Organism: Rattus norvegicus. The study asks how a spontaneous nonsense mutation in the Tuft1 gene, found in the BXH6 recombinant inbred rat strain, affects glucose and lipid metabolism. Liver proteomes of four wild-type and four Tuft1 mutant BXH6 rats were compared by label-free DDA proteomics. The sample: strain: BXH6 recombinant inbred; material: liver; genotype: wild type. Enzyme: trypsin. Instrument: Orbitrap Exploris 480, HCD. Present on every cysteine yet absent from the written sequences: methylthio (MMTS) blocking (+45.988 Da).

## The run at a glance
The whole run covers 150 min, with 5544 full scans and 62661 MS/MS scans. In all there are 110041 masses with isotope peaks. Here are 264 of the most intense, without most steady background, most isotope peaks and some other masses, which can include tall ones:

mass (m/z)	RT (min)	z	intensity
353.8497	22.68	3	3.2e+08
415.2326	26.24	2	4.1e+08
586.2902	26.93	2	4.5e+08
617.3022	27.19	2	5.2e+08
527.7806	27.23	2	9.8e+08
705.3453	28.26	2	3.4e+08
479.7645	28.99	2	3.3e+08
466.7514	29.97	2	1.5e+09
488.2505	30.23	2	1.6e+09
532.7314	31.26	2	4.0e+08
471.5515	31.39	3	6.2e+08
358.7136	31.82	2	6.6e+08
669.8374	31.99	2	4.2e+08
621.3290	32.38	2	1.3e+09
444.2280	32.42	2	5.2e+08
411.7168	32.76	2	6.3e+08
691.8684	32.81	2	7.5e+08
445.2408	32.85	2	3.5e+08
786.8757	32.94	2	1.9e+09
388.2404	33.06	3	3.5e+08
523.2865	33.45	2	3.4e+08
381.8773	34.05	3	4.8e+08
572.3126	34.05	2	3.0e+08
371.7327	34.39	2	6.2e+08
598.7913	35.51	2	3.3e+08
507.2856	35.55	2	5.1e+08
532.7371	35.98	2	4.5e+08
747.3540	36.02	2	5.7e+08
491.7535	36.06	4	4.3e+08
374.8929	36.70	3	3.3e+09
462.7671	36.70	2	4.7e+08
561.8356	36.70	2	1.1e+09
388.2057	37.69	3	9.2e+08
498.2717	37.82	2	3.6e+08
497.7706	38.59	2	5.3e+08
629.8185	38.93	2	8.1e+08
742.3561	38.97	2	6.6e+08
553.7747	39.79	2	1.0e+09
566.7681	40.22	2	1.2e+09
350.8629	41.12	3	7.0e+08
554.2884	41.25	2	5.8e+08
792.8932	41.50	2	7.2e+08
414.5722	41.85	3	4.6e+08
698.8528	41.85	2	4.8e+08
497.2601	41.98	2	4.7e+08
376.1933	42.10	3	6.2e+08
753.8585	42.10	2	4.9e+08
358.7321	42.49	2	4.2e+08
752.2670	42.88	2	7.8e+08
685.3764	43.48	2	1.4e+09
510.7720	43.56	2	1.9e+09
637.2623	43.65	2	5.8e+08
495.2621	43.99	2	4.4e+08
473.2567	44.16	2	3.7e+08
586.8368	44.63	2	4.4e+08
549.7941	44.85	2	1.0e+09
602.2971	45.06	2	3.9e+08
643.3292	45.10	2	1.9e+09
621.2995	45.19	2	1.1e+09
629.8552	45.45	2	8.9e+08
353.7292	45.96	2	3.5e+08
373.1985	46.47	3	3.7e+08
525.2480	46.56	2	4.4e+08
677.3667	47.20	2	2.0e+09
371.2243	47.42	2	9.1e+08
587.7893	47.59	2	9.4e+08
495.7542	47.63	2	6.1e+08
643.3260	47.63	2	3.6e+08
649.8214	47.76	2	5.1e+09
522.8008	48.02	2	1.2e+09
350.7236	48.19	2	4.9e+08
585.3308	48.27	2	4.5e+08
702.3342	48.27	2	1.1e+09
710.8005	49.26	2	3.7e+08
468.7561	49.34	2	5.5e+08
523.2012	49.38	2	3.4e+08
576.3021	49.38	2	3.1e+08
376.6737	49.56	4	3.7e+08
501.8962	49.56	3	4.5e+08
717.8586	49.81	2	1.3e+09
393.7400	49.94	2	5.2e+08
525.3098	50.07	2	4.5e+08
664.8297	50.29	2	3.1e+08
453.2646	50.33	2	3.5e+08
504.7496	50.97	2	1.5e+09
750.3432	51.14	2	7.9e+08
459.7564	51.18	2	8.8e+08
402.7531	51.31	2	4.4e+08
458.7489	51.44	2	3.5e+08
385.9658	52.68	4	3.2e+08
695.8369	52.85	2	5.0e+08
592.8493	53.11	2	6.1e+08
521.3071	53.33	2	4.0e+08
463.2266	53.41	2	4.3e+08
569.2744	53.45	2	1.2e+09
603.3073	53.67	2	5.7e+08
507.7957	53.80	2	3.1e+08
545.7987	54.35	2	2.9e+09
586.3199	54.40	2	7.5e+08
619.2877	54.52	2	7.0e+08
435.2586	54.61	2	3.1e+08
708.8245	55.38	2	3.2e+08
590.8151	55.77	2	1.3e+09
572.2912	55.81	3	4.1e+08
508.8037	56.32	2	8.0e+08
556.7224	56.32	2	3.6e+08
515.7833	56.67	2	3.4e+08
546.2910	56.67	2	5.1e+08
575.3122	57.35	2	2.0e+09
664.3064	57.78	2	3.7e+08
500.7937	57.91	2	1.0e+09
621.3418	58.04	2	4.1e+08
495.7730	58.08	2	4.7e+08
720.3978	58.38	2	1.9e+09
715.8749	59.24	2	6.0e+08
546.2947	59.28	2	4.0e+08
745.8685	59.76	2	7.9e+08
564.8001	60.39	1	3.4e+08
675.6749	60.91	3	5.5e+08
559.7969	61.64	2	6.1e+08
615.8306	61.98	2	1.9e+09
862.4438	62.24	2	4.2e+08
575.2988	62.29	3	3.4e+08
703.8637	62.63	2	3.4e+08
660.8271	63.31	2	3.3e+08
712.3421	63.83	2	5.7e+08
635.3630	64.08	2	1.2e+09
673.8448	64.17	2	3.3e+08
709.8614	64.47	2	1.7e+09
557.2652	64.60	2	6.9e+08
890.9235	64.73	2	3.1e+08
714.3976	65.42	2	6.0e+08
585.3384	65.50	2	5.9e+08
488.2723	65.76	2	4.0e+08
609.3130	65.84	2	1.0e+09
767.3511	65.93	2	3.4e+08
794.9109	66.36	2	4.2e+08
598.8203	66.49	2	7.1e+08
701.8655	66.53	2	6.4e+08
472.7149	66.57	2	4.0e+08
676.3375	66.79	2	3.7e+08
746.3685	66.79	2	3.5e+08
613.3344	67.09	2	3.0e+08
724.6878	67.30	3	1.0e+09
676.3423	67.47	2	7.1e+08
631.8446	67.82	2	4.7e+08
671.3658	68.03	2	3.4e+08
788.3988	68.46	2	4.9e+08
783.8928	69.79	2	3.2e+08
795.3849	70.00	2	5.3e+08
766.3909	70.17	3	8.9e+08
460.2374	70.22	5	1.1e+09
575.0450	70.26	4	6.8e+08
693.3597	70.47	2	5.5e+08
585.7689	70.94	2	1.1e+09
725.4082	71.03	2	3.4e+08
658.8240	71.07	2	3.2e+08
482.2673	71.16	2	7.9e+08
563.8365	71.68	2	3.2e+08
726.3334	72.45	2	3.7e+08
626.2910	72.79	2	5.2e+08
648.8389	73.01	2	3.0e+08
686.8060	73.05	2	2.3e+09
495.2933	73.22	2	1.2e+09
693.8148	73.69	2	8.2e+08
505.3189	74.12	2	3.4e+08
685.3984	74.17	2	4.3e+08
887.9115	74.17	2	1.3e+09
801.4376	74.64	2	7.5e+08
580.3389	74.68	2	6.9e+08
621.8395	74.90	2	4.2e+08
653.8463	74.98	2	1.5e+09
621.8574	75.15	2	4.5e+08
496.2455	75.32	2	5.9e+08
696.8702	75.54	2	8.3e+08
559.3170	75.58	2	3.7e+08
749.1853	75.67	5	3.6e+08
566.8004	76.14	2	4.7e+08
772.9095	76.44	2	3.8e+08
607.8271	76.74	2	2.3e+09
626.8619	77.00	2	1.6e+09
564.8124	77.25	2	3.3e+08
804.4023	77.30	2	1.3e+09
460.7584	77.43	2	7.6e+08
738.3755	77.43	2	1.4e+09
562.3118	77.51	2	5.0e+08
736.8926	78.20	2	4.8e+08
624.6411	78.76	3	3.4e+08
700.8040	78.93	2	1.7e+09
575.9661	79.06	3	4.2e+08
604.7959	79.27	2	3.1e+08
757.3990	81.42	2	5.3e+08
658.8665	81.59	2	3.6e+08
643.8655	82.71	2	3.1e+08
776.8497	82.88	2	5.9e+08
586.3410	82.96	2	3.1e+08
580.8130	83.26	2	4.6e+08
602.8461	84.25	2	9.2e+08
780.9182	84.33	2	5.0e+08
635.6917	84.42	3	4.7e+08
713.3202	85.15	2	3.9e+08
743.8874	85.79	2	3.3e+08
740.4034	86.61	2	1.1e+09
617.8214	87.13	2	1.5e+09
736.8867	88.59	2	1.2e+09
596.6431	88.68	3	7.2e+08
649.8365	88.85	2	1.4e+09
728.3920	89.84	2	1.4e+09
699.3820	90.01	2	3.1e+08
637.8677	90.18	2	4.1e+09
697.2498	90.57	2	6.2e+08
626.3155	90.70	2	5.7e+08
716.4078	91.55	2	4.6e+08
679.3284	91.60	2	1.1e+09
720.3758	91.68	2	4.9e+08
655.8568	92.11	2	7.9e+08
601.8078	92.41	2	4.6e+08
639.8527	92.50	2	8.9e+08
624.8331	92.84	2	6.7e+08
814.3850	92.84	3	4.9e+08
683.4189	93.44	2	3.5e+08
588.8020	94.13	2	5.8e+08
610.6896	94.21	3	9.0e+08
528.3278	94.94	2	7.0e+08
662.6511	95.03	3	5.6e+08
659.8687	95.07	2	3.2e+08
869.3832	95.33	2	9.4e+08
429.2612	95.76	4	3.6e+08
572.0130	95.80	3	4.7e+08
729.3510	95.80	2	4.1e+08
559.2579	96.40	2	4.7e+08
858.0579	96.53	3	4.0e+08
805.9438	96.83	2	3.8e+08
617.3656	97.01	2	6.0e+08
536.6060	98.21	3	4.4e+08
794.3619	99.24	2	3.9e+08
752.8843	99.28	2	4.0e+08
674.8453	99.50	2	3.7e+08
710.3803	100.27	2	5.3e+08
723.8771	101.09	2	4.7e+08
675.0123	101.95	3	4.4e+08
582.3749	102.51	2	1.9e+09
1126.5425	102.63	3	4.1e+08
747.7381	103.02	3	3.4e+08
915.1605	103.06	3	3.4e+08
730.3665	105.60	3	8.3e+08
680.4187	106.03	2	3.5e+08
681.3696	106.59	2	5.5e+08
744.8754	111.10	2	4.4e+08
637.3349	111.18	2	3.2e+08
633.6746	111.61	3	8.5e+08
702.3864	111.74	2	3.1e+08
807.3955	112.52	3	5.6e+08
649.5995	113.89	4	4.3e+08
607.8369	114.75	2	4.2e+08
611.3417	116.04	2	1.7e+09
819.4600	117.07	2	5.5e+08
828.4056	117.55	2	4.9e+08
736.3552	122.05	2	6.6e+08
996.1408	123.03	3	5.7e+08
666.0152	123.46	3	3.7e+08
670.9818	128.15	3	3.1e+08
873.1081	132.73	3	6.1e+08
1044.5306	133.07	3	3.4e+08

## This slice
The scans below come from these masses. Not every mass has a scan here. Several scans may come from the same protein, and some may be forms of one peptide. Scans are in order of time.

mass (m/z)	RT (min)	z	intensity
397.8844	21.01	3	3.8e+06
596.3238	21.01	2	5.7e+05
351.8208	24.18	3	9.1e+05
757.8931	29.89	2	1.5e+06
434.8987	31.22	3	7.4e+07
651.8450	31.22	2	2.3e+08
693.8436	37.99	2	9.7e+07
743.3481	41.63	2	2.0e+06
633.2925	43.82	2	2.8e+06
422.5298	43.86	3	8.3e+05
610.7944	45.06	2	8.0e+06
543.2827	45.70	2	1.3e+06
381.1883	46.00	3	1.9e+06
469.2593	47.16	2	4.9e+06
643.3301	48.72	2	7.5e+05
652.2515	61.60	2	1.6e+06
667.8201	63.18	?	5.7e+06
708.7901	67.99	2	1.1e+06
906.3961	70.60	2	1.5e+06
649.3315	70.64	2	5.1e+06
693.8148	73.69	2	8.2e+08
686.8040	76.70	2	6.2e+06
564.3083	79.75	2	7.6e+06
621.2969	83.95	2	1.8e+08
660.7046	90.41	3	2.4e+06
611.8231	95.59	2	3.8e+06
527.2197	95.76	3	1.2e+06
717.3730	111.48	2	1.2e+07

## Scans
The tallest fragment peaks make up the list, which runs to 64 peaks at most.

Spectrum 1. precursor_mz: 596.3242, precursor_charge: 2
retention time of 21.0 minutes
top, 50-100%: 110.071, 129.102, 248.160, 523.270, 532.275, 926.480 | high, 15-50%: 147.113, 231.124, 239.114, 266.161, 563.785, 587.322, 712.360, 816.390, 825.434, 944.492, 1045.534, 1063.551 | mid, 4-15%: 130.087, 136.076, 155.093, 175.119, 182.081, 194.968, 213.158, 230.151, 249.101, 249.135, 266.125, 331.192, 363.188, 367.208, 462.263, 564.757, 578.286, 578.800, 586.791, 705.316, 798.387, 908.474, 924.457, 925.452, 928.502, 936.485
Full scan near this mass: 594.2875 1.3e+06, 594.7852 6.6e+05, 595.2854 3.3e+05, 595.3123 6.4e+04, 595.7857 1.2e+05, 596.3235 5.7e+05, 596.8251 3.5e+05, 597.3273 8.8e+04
Fragment ions: [(110.071, "imm H"), (129.102, "y1-H2O"), (130.087, "y1-NH3"), (136.076, "imm Y"), (147.113, "y1"), (230.151, "y2-H2O"), (239.114, "internal HT"), (248.160, "y2"), (249.135, "b2-NH3"), (266.161, "b2"), (363.188, "y3"), (367.208, "b3"), (462.263, "y4"), (523.270, "b9(2+)"), (532.275, "y9(2+)"), (587.322, "parent-H2O(2+)"), (712.360, "y6"), (825.434, "y7"), (908.474, "y8-H2O"), (926.480, "y8"), (944.492, "b8"), (1045.534, "b9"), (1063.551, "y9")]
Top hit: KHTLSYVDTK, 99%

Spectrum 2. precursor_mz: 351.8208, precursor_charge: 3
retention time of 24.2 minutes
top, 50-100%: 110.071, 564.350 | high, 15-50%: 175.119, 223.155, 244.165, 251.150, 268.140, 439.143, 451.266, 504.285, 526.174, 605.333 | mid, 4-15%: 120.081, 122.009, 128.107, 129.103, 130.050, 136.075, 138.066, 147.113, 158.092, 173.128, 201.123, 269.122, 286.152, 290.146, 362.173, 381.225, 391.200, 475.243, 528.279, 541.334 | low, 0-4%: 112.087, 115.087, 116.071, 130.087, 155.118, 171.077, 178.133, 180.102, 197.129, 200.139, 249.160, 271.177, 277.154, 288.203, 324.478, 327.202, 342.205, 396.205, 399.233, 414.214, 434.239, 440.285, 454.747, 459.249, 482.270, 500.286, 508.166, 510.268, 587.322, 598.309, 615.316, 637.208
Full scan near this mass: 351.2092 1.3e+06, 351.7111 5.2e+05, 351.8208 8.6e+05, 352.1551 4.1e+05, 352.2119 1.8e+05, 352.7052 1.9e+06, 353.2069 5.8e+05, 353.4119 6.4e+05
Fragment ions: [(112.087, "imm R-NH3"), (158.092, "y1-NH3"), (175.119, "y1"), (268.140, "b2-H2O"), (269.122, "b2-NH3"), (286.152, "b2"), (290.146, "y2"), (381.225, "b3-H2O"), (399.233, "b3"), (439.143, "y3"), (500.286, "a4"), (508.166, "y4-H2O"), (510.268, "b4-H2O"), (526.174, "y4"), (528.279, "b4"), (615.316, "b5"), (637.208, "y5-H2O")]
Top hit: ERLESCDR, 99%

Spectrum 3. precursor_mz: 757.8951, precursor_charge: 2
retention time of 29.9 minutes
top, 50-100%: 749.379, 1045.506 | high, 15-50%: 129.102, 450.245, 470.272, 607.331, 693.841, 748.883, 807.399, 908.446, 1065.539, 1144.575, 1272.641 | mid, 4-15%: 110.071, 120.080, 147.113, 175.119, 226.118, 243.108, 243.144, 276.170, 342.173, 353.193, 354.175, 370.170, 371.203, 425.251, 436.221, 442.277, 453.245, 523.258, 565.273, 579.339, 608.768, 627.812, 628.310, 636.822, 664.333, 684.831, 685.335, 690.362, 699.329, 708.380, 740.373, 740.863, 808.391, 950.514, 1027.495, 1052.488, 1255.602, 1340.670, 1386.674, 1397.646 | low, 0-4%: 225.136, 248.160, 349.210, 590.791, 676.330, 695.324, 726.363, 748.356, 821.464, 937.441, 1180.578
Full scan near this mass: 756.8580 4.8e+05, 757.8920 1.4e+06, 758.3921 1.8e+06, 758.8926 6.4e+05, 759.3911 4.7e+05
Fragment ions: [(110.071, "imm H"), (120.080, "imm F"), (175.119, "y1"), (225.136, "b2-H2O"), (226.118, "b2-NH3"), (243.108, "internal NQ"), (243.144, "b2"), (353.193, "b3-H2O"), (354.175, "b3-NH3"), (371.203, "b3"), (442.277, "a4"), (450.245, "y3"), (453.245, "b4-NH3"), (470.272, "b4"), (523.258, "y8(2+)"), (565.273, "y4"), (579.339, "a5"), (607.331, "b5"), (627.812, "y10-H2O(2+)"), (628.310, "y10-NH3(2+)"), (636.822, "y10(2+)"), (684.831, "y11-H2O(2+)"), (685.335, "y11-NH3(2+)"), (690.362, "b6-H2O"), (693.841, "y11(2+)"), (708.380, "b6"), (748.883, "parent-H2O(2+)"), (749.379, "parent-NH3(2+)"), (807.399, "y6"), (821.464, "b7"), (908.446, "y7"), (950.514, "b8"), (1027.495, "y8-H2O"), (1045.506, "y8"), (1065.539, "b9"), (1144.575, "y9"), (1255.602, "y10-NH3"), (1272.641, "y10"), (1340.670, "b11"), (1386.674, "y11")]
Top hit: KNQVHTLEDFQR, 99%

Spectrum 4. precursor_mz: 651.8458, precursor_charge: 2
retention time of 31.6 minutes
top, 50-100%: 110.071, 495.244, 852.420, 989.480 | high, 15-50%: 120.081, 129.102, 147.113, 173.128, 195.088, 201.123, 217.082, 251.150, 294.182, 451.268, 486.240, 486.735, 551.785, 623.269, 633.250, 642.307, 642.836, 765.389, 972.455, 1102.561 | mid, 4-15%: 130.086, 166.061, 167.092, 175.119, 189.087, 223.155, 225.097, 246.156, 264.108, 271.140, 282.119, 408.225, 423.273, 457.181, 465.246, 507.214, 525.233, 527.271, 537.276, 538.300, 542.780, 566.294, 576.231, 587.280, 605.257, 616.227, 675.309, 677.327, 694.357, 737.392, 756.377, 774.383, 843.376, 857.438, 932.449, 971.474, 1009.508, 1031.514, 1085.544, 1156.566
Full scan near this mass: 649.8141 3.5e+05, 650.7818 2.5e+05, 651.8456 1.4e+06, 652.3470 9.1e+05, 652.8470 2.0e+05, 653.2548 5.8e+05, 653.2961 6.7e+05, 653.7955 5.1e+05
Fragment ions: [(110.071, "imm H"), (120.081, "imm F"), (129.102, "y1-H2O"), (130.086, "y1-NH3"), (147.113, "y1"), (173.128, "a2"), (201.123, "b2"), (223.155, "internal IH-CO"), (225.097, "internal HS"), (251.150, "internal IH"), (294.182, "y2"), (408.225, "y3"), (423.273, "a4"), (451.268, "b4"), (465.246, "y4"), (486.240, "y9-H2O(2+)"), (486.735, "y9-NH3(2+)"), (495.244, "y9(2+)"), (538.300, "b5"), (542.780, "y10-H2O(2+)"), (551.785, "y10(2+)"), (566.294, "y5"), (642.836, "parent-H2O(2+)"), (677.327, "y6-NH3"), (694.357, "y6"), (737.392, "b7"), (765.389, "y7"), (852.420, "y8"), (971.474, "y9-H2O"), (972.455, "y9-NH3"), (989.480, "y9"), (1009.508, "b10"), (1085.544, "y10-NH3"), (1102.561, "y10"), (1156.566, "b11")]
Top hit: SIIHSAQTGNFK, 99%

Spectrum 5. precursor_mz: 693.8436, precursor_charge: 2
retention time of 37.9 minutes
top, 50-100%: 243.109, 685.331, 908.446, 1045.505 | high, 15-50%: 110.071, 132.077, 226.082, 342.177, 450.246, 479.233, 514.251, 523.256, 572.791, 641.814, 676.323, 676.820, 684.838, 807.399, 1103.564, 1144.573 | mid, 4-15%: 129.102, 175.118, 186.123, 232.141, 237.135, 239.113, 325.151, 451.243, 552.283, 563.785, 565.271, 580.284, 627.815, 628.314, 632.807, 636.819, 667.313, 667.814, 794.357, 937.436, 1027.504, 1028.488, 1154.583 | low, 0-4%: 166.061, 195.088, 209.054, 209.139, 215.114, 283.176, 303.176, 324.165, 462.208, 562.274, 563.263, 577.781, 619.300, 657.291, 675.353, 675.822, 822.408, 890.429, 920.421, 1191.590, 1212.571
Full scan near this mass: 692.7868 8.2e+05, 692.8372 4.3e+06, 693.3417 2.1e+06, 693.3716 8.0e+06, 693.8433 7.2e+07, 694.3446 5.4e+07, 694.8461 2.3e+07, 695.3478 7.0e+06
Against scan 3, this peptide measures about 128.10 Da lighter. Recurring here: scan 3's y3, y4, y6, y7, y8, y8(2+), y9 and y10(2+). Shifted by that mass: scan 3's b4 to 342.177 (b3 here), b5 to 479.233 (b4 here), b6 to 580.284 (b5 here), b8 to 822.408 (b7 here), b9 to 937.436 (b8 here).
Fragment ions: [(110.071, "imm H"), (175.118, "y1"), (209.139, "internal VH-CO"), (215.114, "a2"), (226.082, "b2-NH3"), (237.135, "internal VH"), (239.113, "internal HT"), (243.109, "b2"), (303.176, "y2"), (324.165, "b3-H2O"), (325.151, "b3-NH3"), (342.177, "b3"), (450.246, "y3"), (451.243, "a4"), (462.208, "b4-NH3"), (479.233, "b4"), (514.251, "y8-H2O(2+)"), (523.256, "y8(2+)"), (562.274, "b5-H2O"), (563.785, "y9-H2O(2+)"), (565.271, "y4"), (572.791, "y9(2+)"), (580.284, "b5"), (627.815, "y10-H2O(2+)"), (636.819, "y10(2+)"), (675.353, "b6-H2O"), (684.838, "parent-H2O(2+)"), (685.331, "parent-NH3(2+)"), (807.399, "y6"), (822.408, "b7"), (890.429, "y7-H2O"), (908.446, "y7"), (937.436, "b8"), (1027.504, "y8-H2O"), (1045.505, "y8"), (1144.573, "y9"), (1212.571, "b10")]
Top hit: NQVHTLEDFQR, 99%

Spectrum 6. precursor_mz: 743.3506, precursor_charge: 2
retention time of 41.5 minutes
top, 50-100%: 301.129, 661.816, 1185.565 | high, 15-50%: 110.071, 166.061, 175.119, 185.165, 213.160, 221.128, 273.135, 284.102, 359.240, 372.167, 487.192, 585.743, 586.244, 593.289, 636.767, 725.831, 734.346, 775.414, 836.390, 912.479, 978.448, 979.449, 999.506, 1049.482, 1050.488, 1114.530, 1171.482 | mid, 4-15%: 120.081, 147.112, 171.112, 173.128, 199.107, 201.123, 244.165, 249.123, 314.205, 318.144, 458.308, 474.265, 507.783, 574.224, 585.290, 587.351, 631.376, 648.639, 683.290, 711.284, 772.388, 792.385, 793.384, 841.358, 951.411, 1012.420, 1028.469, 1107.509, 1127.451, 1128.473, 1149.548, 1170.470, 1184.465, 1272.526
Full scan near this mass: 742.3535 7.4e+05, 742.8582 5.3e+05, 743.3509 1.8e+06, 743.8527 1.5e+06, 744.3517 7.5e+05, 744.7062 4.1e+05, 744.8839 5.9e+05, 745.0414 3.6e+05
Fragment ions: [(110.071, "imm H"), (175.119, "y1"), (273.135, "a2"), (301.129, "b2"), (359.240, "y3"), (372.167, "b3"), (474.265, "y4"), (487.192, "b4"), (574.224, "b5"), (587.351, "y5"), (593.289, "y11(2+)"), (661.816, "y12(2+)"), (683.290, "a6"), (711.284, "b6"), (734.346, "parent-H2O(2+)"), (775.414, "y7"), (912.479, "y8"), (999.506, "y9"), (1012.420, "b9"), (1114.530, "y10"), (1127.451, "b10"), (1185.565, "y11")]
Top hit: YHADSHGMLDLAR, 99%

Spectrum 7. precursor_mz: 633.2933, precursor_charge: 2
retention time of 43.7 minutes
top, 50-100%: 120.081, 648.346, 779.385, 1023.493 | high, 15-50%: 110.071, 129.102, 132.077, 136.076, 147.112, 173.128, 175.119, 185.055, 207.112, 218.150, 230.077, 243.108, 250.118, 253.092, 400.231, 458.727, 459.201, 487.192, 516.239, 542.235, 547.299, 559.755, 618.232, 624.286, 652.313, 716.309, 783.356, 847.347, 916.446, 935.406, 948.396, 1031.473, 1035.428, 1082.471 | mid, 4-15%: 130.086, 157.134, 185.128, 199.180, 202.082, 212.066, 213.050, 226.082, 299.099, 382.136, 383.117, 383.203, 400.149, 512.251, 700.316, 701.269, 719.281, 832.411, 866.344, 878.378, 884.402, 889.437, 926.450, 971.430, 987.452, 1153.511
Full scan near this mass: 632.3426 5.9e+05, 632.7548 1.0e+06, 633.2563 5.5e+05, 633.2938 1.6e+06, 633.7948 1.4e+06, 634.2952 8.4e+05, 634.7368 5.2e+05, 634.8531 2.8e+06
Fragment ions: [(110.071, "imm H"), (120.081, "imm F"), (175.119, "y1"), (207.112, "a2"), (253.092, "internal DH"), (383.203, "y3-NH3"), (400.231, "y3"), (458.727, "y7(2+)"), (459.201, "a4"), (487.192, "b4"), (516.239, "y8(2+)"), (547.299, "y4"), (559.755, "y9(2+)"), (618.232, "b5"), (624.286, "parent-H2O(2+)"), (648.346, "y5"), (701.269, "b6-H2O"), (719.281, "b6"), (779.385, "y6"), (866.344, "b7"), (916.446, "y7"), (1031.473, "y8")]
Top hit: FSDHMTFPQR, 99%
Probable second peptide in the scan: DNSTMGYM[+15.9949]MAK/2 at m/z 632.76, with y1 147.112, y2 218.150, b2 230.077, y6 716.309, y7 847.347, y8 948.396, y9 1035.428

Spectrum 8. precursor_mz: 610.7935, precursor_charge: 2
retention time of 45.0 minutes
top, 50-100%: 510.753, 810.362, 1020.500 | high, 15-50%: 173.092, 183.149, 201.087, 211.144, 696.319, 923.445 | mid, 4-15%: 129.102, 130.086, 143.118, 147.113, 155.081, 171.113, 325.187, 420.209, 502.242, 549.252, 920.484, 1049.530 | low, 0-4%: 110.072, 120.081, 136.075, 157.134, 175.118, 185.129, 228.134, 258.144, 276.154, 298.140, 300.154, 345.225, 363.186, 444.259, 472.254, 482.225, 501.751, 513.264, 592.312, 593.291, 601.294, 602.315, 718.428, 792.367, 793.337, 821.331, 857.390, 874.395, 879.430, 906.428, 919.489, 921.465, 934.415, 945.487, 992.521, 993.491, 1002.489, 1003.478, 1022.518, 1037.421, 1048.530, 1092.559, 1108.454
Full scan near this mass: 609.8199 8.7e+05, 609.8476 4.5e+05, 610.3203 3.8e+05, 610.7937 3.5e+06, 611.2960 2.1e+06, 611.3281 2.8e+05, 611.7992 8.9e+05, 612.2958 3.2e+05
Fragment ions: [(120.081, "imm F"), (129.102, "y1-H2O"), (130.086, "y1-NH3"), (147.113, "y1"), (173.092, "a2"), (183.149, "internal PL-CO"), (201.087, "b2"), (211.144, "internal PL"), (228.134, "internal LN"), (258.144, "y2-H2O"), (276.154, "y2"), (298.140, "b3"), (325.187, "internal PLN"), (363.186, "y3"), (420.209, "y4"), (472.254, "internal PLNF"), (501.751, "y9-H2O(2+)"), (502.242, "y9-NH3(2+)"), (510.753, "y9(2+)"), (549.252, "y5"), (601.294, "internal PLNFE"), (696.319, "y6"), (793.337, "y7-NH3"), (810.362, "y7"), (906.428, "y8-NH3"), (923.445, "y8"), (1002.489, "y9-H2O"), (1003.478, "y9-NH3"), (1020.500, "y9")]
Top hit: AEPLNFEGSEK, 99%

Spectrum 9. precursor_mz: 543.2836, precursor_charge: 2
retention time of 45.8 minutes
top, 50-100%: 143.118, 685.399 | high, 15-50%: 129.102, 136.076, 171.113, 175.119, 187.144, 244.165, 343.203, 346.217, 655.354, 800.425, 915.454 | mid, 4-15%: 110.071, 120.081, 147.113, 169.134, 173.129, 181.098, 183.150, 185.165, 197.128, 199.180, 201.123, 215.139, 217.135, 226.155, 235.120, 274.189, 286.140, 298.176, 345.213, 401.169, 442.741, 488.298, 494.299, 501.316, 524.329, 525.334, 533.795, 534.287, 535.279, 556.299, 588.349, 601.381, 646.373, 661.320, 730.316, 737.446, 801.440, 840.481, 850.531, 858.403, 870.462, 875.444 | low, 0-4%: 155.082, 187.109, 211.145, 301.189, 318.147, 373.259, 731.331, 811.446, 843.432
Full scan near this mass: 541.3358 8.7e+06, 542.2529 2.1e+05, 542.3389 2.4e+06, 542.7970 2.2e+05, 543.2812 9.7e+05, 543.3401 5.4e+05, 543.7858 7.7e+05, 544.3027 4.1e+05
Fragment ions: [(143.118, "a2"), (171.113, "b2"), (175.119, "y1"), (274.189, "y2"), (286.140, "b3"), (343.203, "y6(2+)"), (373.259, "y3"), (401.169, "b4"), (501.316, "y4"), (588.349, "y5"), (685.399, "y6"), (800.425, "y7"), (915.454, "y8")]
Top hit: GLDDPSQVVR, 99%

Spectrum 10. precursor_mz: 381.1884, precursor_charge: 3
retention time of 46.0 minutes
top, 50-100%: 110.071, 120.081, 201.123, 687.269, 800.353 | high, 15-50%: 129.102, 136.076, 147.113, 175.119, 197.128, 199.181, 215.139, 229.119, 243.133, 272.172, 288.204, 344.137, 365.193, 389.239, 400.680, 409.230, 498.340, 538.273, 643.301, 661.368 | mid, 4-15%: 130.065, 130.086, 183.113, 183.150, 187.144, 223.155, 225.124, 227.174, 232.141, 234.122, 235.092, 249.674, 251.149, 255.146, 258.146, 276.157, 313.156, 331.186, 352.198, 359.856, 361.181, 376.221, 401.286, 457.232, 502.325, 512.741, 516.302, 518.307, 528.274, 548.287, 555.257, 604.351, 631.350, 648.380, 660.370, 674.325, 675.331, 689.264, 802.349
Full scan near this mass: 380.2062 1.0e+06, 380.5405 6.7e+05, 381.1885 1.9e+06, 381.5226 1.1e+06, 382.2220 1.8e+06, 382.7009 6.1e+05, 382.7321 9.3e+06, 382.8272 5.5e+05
Fragment ions: [(110.071, "imm H"), (175.119, "y1"), (199.181, "internal IL-CO"), (201.123, "a2"), (215.139, "internal EI-CO"), (225.124, "internal EI-H2O"), (227.174, "internal IL"), (229.119, "b2"), (243.133, "internal EI"), (255.146, "y2-NH3"), (272.172, "y2"), (344.137, "y5(2+)"), (400.680, "y6(2+)"), (409.230, "y3"), (512.741, "y8-H2O(2+)"), (538.273, "y4"), (687.269, "y5"), (800.353, "y6")]
Top hit: VEILCEHPR, 99%

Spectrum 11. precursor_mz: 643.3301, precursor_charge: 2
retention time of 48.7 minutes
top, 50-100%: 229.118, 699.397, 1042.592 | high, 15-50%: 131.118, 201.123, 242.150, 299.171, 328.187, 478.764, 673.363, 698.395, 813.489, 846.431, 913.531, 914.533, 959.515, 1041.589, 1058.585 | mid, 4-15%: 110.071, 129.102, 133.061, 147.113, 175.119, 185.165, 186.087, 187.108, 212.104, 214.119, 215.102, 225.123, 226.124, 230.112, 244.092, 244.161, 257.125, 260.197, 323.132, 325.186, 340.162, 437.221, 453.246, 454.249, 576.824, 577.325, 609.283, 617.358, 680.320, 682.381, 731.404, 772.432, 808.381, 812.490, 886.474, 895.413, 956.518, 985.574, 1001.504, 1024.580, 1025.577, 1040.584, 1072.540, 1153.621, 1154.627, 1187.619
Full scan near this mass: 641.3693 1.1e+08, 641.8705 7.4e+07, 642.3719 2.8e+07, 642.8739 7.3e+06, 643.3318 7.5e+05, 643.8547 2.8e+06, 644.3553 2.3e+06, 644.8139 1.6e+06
Fragment ions: [(175.119, "y1"), (214.119, "b2"), (673.363, "y7"), (772.432, "y8"), (886.474, "y9"), (1001.504, "y10"), (1072.540, "y11")]
Top hit: VNADNVGAEALGR, 90%
Probable second peptide in the scan: VEVLDNTQQLK/2 at m/z 643.85, with y1 147.113, b2 229.118, y2 260.197, b3 328.187, y5 617.358, y6 731.404, y7 846.431, y8 959.515, y9 1058.585

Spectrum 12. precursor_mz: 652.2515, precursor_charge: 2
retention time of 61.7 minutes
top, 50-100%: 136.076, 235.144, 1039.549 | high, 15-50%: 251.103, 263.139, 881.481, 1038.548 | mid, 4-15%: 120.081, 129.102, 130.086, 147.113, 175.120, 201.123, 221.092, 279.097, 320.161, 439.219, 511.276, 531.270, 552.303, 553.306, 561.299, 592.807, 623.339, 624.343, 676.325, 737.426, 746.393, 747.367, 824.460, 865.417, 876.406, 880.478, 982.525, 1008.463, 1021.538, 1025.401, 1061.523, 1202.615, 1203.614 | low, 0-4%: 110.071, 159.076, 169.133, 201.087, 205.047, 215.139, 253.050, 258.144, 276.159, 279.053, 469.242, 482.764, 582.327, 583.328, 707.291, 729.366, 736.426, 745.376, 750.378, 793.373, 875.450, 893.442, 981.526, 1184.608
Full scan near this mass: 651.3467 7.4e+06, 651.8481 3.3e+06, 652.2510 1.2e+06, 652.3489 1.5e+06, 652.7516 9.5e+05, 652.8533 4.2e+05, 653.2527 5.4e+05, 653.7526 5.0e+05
Fragment ions: [(136.076, "imm Y"), (175.120, "y1"), (251.103, "a2"), (258.144, "internal GLS"), (279.097, "b2"), (561.299, "y5"), (676.325, "y6"), (747.367, "y7"), (876.406, "y8"), (1025.401, "y9")]
Top hit: DYCEADGLSER, 99%

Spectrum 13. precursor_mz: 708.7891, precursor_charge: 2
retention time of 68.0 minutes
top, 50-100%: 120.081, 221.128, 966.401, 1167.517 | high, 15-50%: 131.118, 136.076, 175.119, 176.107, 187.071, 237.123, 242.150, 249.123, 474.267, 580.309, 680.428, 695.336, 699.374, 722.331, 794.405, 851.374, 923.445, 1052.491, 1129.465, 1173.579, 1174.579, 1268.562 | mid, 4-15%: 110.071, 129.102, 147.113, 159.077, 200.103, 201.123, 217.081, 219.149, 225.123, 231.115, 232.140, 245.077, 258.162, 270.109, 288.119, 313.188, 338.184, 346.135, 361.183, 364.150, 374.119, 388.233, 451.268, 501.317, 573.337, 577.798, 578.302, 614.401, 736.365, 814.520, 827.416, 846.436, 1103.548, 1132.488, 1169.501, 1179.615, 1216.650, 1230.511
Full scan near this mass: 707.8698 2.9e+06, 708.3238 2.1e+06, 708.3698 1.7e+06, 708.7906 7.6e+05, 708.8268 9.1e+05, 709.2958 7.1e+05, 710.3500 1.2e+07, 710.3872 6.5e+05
Fragment ions: [(136.076, "imm Y"), (159.077, "a2"), (175.119, "y1"), (187.071, "b2"), (232.140, "y2"), (270.109, "b3-H2O"), (288.119, "b3"), (361.183, "y3"), (474.267, "y4"), (573.337, "y5"), (722.331, "y6"), (851.374, "y7"), (966.401, "y8"), (1129.465, "y9"), (1230.511, "y10")]
Top hit: GETYDECVLEGR, 90%

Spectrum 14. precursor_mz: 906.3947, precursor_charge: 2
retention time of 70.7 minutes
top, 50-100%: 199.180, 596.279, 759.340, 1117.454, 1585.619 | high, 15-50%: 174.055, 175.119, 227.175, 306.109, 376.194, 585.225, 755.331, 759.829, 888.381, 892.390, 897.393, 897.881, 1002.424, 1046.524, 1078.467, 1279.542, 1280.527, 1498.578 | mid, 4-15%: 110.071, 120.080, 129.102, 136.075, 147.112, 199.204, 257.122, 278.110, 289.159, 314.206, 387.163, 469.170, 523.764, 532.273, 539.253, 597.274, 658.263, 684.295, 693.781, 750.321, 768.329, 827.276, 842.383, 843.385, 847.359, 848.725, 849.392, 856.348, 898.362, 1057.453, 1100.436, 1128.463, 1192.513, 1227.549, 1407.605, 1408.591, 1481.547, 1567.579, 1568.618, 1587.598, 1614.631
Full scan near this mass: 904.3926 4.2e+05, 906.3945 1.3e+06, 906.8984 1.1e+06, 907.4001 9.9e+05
Fragment ions: [(110.071, "imm H"), (120.080, "imm F"), (175.119, "y1"), (387.163, "b3-H2O"), (585.225, "y5"), (684.295, "y6"), (755.331, "y7"), (768.329, "y13(2+)"), (892.390, "y8"), (897.881, "parent-NH3(2+)"), (1057.453, "b8"), (1078.467, "y9"), (1192.513, "y10"), (1227.549, "b10"), (1279.542, "y11"), (1407.605, "y12")]
Top hit: EFQQSNWHAVGCGFR, 99%

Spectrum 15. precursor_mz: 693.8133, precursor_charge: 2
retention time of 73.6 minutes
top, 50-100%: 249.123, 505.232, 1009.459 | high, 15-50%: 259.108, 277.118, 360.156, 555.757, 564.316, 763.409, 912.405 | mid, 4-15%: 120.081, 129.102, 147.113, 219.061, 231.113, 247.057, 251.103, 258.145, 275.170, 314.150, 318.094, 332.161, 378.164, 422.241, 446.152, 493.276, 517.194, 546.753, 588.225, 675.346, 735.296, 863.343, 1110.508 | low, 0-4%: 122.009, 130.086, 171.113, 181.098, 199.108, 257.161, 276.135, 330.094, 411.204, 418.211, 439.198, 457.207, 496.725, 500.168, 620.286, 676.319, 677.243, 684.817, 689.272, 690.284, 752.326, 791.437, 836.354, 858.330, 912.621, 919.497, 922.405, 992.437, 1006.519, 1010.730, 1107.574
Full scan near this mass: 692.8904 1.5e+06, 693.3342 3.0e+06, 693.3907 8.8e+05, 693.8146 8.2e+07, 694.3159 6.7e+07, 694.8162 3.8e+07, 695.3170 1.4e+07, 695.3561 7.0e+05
Fragment ions: [(120.081, "imm F"), (129.102, "y1-H2O"), (130.086, "y1-NH3"), (147.113, "y1"), (171.113, "internal TP-CO"), (181.098, "internal TP-H2O"), (199.108, "internal TP"), (219.061, "internal PC-CO"), (247.057, "internal PC"), (249.123, "a2"), (257.161, "y2-H2O"), (258.145, "y2-NH3"), (259.108, "b2-H2O"), (275.170, "y2"), (276.135, "internal FQ"), (277.118, "b2"), (318.094, "internal PCA"), (360.156, "b3-H2O"), (378.164, "b3"), (418.211, "internal QAAF"), (422.241, "y3"), (446.152, "internal PCAQ"), (457.207, "b4-H2O"), (493.276, "y4"), (496.725, "y9-NH3(2+)"), (505.232, "y9(2+)"), (546.753, "y10-H2O(2+)"), (555.757, "y10(2+)"), (564.316, "y5"), (588.225, "internal PCAQAA"), (620.286, "y11-H2O(2+)"), (675.346, "y6-NH3"), (677.243, "b6-H2O"), (763.409, "y7"), (912.405, "y8"), (992.437, "y9-NH3"), (1009.459, "y9"), (1110.508, "y10")]
Top hit: EFTPCAQAAFQK, 99%

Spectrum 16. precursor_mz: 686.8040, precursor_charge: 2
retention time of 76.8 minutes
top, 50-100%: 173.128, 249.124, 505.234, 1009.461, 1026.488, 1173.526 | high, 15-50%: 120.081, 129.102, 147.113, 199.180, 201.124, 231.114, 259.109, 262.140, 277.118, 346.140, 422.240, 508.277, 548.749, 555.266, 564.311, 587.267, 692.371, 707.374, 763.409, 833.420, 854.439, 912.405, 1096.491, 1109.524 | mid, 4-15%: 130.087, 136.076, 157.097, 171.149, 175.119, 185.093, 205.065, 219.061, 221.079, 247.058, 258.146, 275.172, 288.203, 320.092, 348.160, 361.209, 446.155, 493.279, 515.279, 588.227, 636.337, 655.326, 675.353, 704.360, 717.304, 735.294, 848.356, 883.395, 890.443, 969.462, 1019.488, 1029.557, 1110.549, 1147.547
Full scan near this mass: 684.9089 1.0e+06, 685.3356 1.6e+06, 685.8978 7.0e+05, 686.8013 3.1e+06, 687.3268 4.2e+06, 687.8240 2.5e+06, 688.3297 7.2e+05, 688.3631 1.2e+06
Fragment ions: [(120.081, "imm F"), (129.102, "y1-H2O"), (130.087, "y1-NH3"), (147.113, "y1"), (157.097, "internal SP-CO"), (185.093, "internal SP"), (219.061, "internal PC-CO"), (247.058, "internal PC"), (249.124, "a2"), (258.146, "y2-NH3"), (259.109, "b2-H2O"), (275.172, "y2"), (277.118, "b2"), (346.140, "b3-H2O"), (422.240, "y3"), (446.155, "internal PCAQ"), (493.279, "y4"), (505.234, "y9(2+)"), (548.749, "y10(2+)"), (564.311, "y5"), (588.227, "internal PCAQAA"), (692.371, "y6"), (763.409, "y7"), (912.405, "y8"), (1009.461, "y9"), (1096.491, "y10")]
Top hit: EFSPCAQAAFQK, 99%
Probable second peptide in the scan: TVM[+15.9949]GDFAQFVDK/2 at m/z 687.32, with b2 201.124, y2 262.140, b3 348.160, y3 361.209, y4 508.277, y5 636.337, y6 707.374, y7 854.439, y8 969.462, y9 1026.488, y10 1173.526

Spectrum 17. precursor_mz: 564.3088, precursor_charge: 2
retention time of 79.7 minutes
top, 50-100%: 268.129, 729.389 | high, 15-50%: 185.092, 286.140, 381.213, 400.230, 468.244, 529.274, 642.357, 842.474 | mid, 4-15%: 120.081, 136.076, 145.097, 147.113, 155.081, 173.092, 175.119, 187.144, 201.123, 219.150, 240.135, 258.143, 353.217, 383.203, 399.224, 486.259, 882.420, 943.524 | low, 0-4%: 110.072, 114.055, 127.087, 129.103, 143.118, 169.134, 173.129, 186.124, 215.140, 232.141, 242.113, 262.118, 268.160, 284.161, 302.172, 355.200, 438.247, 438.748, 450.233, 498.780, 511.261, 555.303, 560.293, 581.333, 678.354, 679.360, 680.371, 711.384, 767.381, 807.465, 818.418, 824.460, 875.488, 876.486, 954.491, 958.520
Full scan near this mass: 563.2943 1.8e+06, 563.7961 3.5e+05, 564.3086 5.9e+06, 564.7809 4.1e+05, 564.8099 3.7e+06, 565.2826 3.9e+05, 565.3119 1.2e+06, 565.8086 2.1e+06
Fragment ions: [(114.055, "b1"), (145.097, "internal AT-CO"), (155.081, "internal AT-H2O"), (173.092, "internal AT"), (173.129, "internal LS-CO"), (175.119, "y1"), (185.092, "b2"), (187.144, "internal TL-CO"), (201.123, "internal LS"), (215.140, "internal TL"), (232.141, "y2"), (258.143, "a3"), (268.129, "b3-H2O"), (284.161, "internal TLS-H2O"), (286.140, "b3"), (302.172, "internal TLS"), (381.213, "b4-H2O"), (383.203, "y4-NH3"), (399.224, "b4"), (400.230, "y4"), (468.244, "b5-H2O"), (486.259, "b5"), (498.780, "y10-H2O(2+)"), (511.261, "y5-H2O"), (529.274, "y5"), (555.303, "parent-H2O(2+)"), (581.333, "b6-H2O"), (642.357, "y6"), (711.384, "y7-H2O"), (729.389, "y7"), (824.460, "y8-H2O"), (842.474, "y8"), (943.524, "y9")]
Top hit: [+42.0106]-AATLSLEPAGR, 99%

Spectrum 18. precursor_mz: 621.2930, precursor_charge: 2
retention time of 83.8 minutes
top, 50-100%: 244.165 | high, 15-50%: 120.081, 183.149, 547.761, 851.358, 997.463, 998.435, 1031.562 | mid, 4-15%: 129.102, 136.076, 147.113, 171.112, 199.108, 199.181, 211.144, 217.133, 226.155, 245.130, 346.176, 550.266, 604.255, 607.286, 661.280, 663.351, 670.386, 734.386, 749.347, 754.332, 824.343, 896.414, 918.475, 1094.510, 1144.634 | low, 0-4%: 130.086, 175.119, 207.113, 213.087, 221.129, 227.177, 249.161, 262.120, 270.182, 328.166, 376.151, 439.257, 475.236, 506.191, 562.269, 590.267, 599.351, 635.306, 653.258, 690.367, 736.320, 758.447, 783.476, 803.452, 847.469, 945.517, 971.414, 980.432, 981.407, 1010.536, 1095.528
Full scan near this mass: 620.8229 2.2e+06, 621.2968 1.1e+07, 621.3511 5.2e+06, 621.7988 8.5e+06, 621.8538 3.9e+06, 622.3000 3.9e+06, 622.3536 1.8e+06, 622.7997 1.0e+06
Fragment ions: [(120.081, "imm F"), (129.102, "y1-H2O"), (130.086, "y1-NH3"), (147.113, "y1"), (171.112, "internal PT-CO"), (199.108, "internal PT"), (213.087, "internal DP"), (217.133, "a2"), (226.155, "y2-H2O"), (244.165, "y2"), (245.130, "b2"), (262.120, "internal FN"), (328.166, "b3-H2O"), (346.176, "b3"), (475.236, "b4-H2O"), (506.191, "internal NFED"), (547.761, "y9(2+)"), (590.267, "b5-NH3"), (607.286, "b5"), (635.306, "y5"), (749.347, "y6"), (896.414, "y7"), (981.407, "b8-NH3"), (997.463, "y8"), (998.435, "b8"), (1094.510, "y9")]
Top hit: FPTFNFEDPK, 90%
Probable second peptide in the scan: GVLFYGPPGCGK/2 at m/z 620.80, with b3 270.182, y6 604.255, y7 661.280, b7 734.386, y8 824.343, y9 971.414

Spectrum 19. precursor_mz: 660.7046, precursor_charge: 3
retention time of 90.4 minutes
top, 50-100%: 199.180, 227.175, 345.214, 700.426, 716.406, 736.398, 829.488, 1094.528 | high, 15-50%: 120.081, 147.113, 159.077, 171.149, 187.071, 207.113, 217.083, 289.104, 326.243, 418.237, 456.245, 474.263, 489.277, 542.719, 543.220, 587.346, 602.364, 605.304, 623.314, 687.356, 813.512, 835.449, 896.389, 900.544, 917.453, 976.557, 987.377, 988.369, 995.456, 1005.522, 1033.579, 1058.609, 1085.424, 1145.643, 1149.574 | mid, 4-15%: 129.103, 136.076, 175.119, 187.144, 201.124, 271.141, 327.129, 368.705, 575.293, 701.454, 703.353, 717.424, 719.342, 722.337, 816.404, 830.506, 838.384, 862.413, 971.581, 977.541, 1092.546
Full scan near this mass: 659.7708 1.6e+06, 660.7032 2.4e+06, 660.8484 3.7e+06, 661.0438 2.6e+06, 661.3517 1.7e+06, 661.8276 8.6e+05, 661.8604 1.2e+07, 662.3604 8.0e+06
Fragment ions: [(129.103, "y1-H2O"), (147.113, "y1"), (345.214, "y3"), (368.705, "b7(2+)"), (418.237, "b8(2+)"), (456.245, "y4-H2O"), (474.263, "y4"), (575.293, "b12-H2O(2+)"), (587.346, "y5"), (605.304, "b6-H2O"), (623.314, "b6"), (700.426, "y6"), (736.398, "b7"), (813.512, "y7"), (900.544, "y8"), (971.581, "y9"), (1058.609, "y10"), (1145.643, "y11"), (1149.574, "b12-H2O")]
Top hit: GHEVTVLVSSASILIEPTK, 99%

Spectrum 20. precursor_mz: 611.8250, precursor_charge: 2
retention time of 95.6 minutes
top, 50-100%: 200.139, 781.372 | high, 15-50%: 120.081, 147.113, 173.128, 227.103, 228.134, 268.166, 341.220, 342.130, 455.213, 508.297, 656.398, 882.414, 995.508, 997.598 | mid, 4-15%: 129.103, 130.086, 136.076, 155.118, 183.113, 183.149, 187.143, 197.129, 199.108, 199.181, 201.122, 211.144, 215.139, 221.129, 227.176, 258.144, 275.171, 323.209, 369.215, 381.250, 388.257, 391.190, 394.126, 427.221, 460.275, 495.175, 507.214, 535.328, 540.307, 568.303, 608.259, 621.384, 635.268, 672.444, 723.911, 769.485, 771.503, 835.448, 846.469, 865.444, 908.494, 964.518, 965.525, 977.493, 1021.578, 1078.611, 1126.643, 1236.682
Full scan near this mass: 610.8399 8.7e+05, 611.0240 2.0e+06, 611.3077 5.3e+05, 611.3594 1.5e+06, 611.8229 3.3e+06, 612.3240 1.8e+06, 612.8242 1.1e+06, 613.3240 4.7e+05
Fragment ions: [(120.081, "imm F"), (129.103, "y1-H2O"), (130.086, "y1-NH3"), (147.113, "y1"), (187.143, "internal LT-CO"), (197.129, "internal LT-H2O"), (199.108, "internal TP"), (199.181, "internal LL-CO"), (200.139, "a2"), (215.139, "internal LT"), (227.176, "internal LL"), (228.134, "b2"), (258.144, "y2-NH3"), (275.171, "y2"), (323.209, "b3-H2O"), (341.220, "b3"), (388.257, "y3"), (391.190, "y6(2+)"), (394.126, "internal PCF"), (495.175, "internal TPCF"), (535.328, "y4"), (635.268, "internal PCFIQ"), (781.372, "y6"), (882.414, "y7"), (977.493, "y8-H2O"), (995.508, "y8")]
Top hit: NLLTPCFIQK, 99%

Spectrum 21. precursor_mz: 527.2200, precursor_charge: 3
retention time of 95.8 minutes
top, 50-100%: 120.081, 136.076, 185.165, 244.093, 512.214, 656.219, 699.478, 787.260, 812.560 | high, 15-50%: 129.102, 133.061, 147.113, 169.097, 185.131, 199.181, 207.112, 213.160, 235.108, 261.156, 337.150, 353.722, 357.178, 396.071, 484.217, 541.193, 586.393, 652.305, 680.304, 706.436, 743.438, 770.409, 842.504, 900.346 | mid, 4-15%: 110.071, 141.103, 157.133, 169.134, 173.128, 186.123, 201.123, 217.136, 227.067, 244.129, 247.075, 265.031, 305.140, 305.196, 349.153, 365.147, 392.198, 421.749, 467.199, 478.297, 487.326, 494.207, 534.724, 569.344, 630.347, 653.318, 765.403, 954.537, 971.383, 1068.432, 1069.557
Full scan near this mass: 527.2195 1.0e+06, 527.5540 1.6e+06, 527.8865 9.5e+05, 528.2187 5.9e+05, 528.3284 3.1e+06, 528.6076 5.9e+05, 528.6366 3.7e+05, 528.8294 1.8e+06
Fragment ions: [(120.081, "imm F"), (129.102, "y1-H2O"), (136.076, "imm Y"), (147.113, "y1"), (207.112, "a2"), (235.108, "b2"), (244.129, "y2-NH3"), (261.156, "y2"), (349.153, "b4"), (365.147, "internal SGGY"), (392.198, "y3"), (396.071, "internal MDC"), (484.217, "a5"), (494.207, "b5-H2O"), (512.214, "b5"), (534.724, "y9(2+)"), (541.193, "y4"), (652.305, "a7"), (656.219, "y5"), (680.304, "b7"), (787.260, "y6"), (900.346, "y7"), (971.383, "y8"), (1068.432, "y9")]
Top hit: FSGGYPALMDCMNK, 99%

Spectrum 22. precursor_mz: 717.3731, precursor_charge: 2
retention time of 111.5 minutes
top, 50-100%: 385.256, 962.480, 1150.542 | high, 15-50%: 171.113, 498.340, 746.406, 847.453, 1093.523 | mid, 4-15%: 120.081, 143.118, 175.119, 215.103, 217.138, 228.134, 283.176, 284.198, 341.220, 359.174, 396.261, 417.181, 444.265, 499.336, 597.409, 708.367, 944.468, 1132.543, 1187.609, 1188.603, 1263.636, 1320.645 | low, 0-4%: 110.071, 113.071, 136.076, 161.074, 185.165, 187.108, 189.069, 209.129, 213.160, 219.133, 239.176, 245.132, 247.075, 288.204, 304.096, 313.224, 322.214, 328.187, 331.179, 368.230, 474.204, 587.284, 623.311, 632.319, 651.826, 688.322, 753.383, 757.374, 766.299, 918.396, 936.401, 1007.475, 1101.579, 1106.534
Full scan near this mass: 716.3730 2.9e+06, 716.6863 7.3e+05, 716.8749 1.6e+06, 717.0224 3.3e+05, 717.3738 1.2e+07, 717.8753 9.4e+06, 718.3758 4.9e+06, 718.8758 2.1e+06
Fragment ions: [(143.118, "a2"), (161.074, "internal GM-CO"), (171.113, "b2"), (175.119, "y1"), (185.165, "internal VI-CO"), (189.069, "internal GM"), (213.160, "internal VI"), (228.134, "internal GIG"), (247.075, "internal MD"), (284.198, "b3"), (288.204, "y2"), (304.096, "internal GMD"), (313.224, "a4"), (341.220, "b4"), (359.174, "internal GIGM"), (368.230, "y3-NH3"), (385.256, "y3"), (417.181, "internal IGMD"), (498.340, "y4"), (587.284, "b6"), (597.409, "y5"), (623.311, "y11-H2O(2+)"), (632.319, "y11(2+)"), (651.826, "y12-H2O(2+)"), (708.367, "parent-H2O(2+)"), (746.406, "y6"), (847.453, "y7"), (918.396, "b9-H2O"), (936.401, "b9"), (944.468, "y8-H2O"), (962.480, "y8"), (1093.523, "y9"), (1132.543, "y10-H2O"), (1150.542, "y10"), (1263.636, "y11"), (1320.645, "y12")]
Top hit: LGIGMDTCVIPLR, 99%

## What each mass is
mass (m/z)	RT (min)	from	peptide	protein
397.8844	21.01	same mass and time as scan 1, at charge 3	KHTLSYVDTK	Sdha
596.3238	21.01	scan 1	KHTLSYVDTK	Sdha
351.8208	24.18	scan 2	ERLESCDR	Uqcrh
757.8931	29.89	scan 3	KNQVHTLEDFQR	Hsd17b10
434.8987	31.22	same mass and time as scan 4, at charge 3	SIIHSAQTGNFK	Atp5mg
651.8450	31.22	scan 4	SIIHSAQTGNFK	Atp5mg
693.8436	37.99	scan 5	NQVHTLEDFQR	Hsd17b10
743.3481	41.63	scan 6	YHADSHGMLDLAR	Acot4
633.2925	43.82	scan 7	FSDHMTFPQR	Ugt1a6
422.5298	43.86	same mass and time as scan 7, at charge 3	FSDHMTFPQR	Ugt1a6
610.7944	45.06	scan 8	AEPLNFEGSEK	Hexb
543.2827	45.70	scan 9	GLDDPSQVVR	Ipo4
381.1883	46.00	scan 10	VEILCEHPR	Lgalsl
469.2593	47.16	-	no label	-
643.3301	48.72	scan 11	VNADNVGAEALGR	Hemoglobin subunit beta-2 (P11517) (or a close relative)
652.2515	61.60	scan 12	DYCEADGLSER	Epb41l1
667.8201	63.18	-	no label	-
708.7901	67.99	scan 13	GETYDECVLEGR	Igf2r
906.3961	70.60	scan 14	EFQQSNWHAVGCGFR	Mat2b
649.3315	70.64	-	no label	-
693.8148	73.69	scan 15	EFTPCAQAAFQK	Hemoglobin subunit beta-2 (P11517) (or a close relative)
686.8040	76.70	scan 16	EFSPCAQAAFQK	a variant or close relative of Hemoglobin subunit beta-2 (P11517)
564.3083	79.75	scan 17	[+42.0106]-AATLSLEPAGR	Acot4
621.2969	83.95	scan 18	FPTFNFEDPK	Atp5pf
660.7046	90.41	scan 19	GHEVTVLVSSASILIEPTK	Ugt2b1
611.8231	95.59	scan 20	NLLTPCFIQK	Hexb
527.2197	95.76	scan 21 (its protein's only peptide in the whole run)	FSGGYPALMDCMNK	Nipsnap1 (rests on one peptide)
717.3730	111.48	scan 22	LGIGMDTCVIPLR	Sephs1

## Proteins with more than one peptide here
- Scans 3 and 5: 2 peptides of 3-hydroxyacyl-CoA dehydrogenase type-2 (Hsd17b10, O70351). These scans cover residues 105-116 of its 261 residues.
- Scans 6 and 17: 2 peptides of Acyl-CoA thioesterase 4 (Acot4, D3ZIQ1). These scans cover residues 72-82 and 122-134 of its 491 residues.
- Scans 8 and 20: 2 peptides of Beta-hexosaminidase subunit beta (Hexb, Q6AXR4). These scans cover residues 282-291 and 444-454 of its 537 residues.
- Scans 11, 15 and 16: 3 peptides of Hemoglobin subunit beta-2 (P11517) or of its close relatives.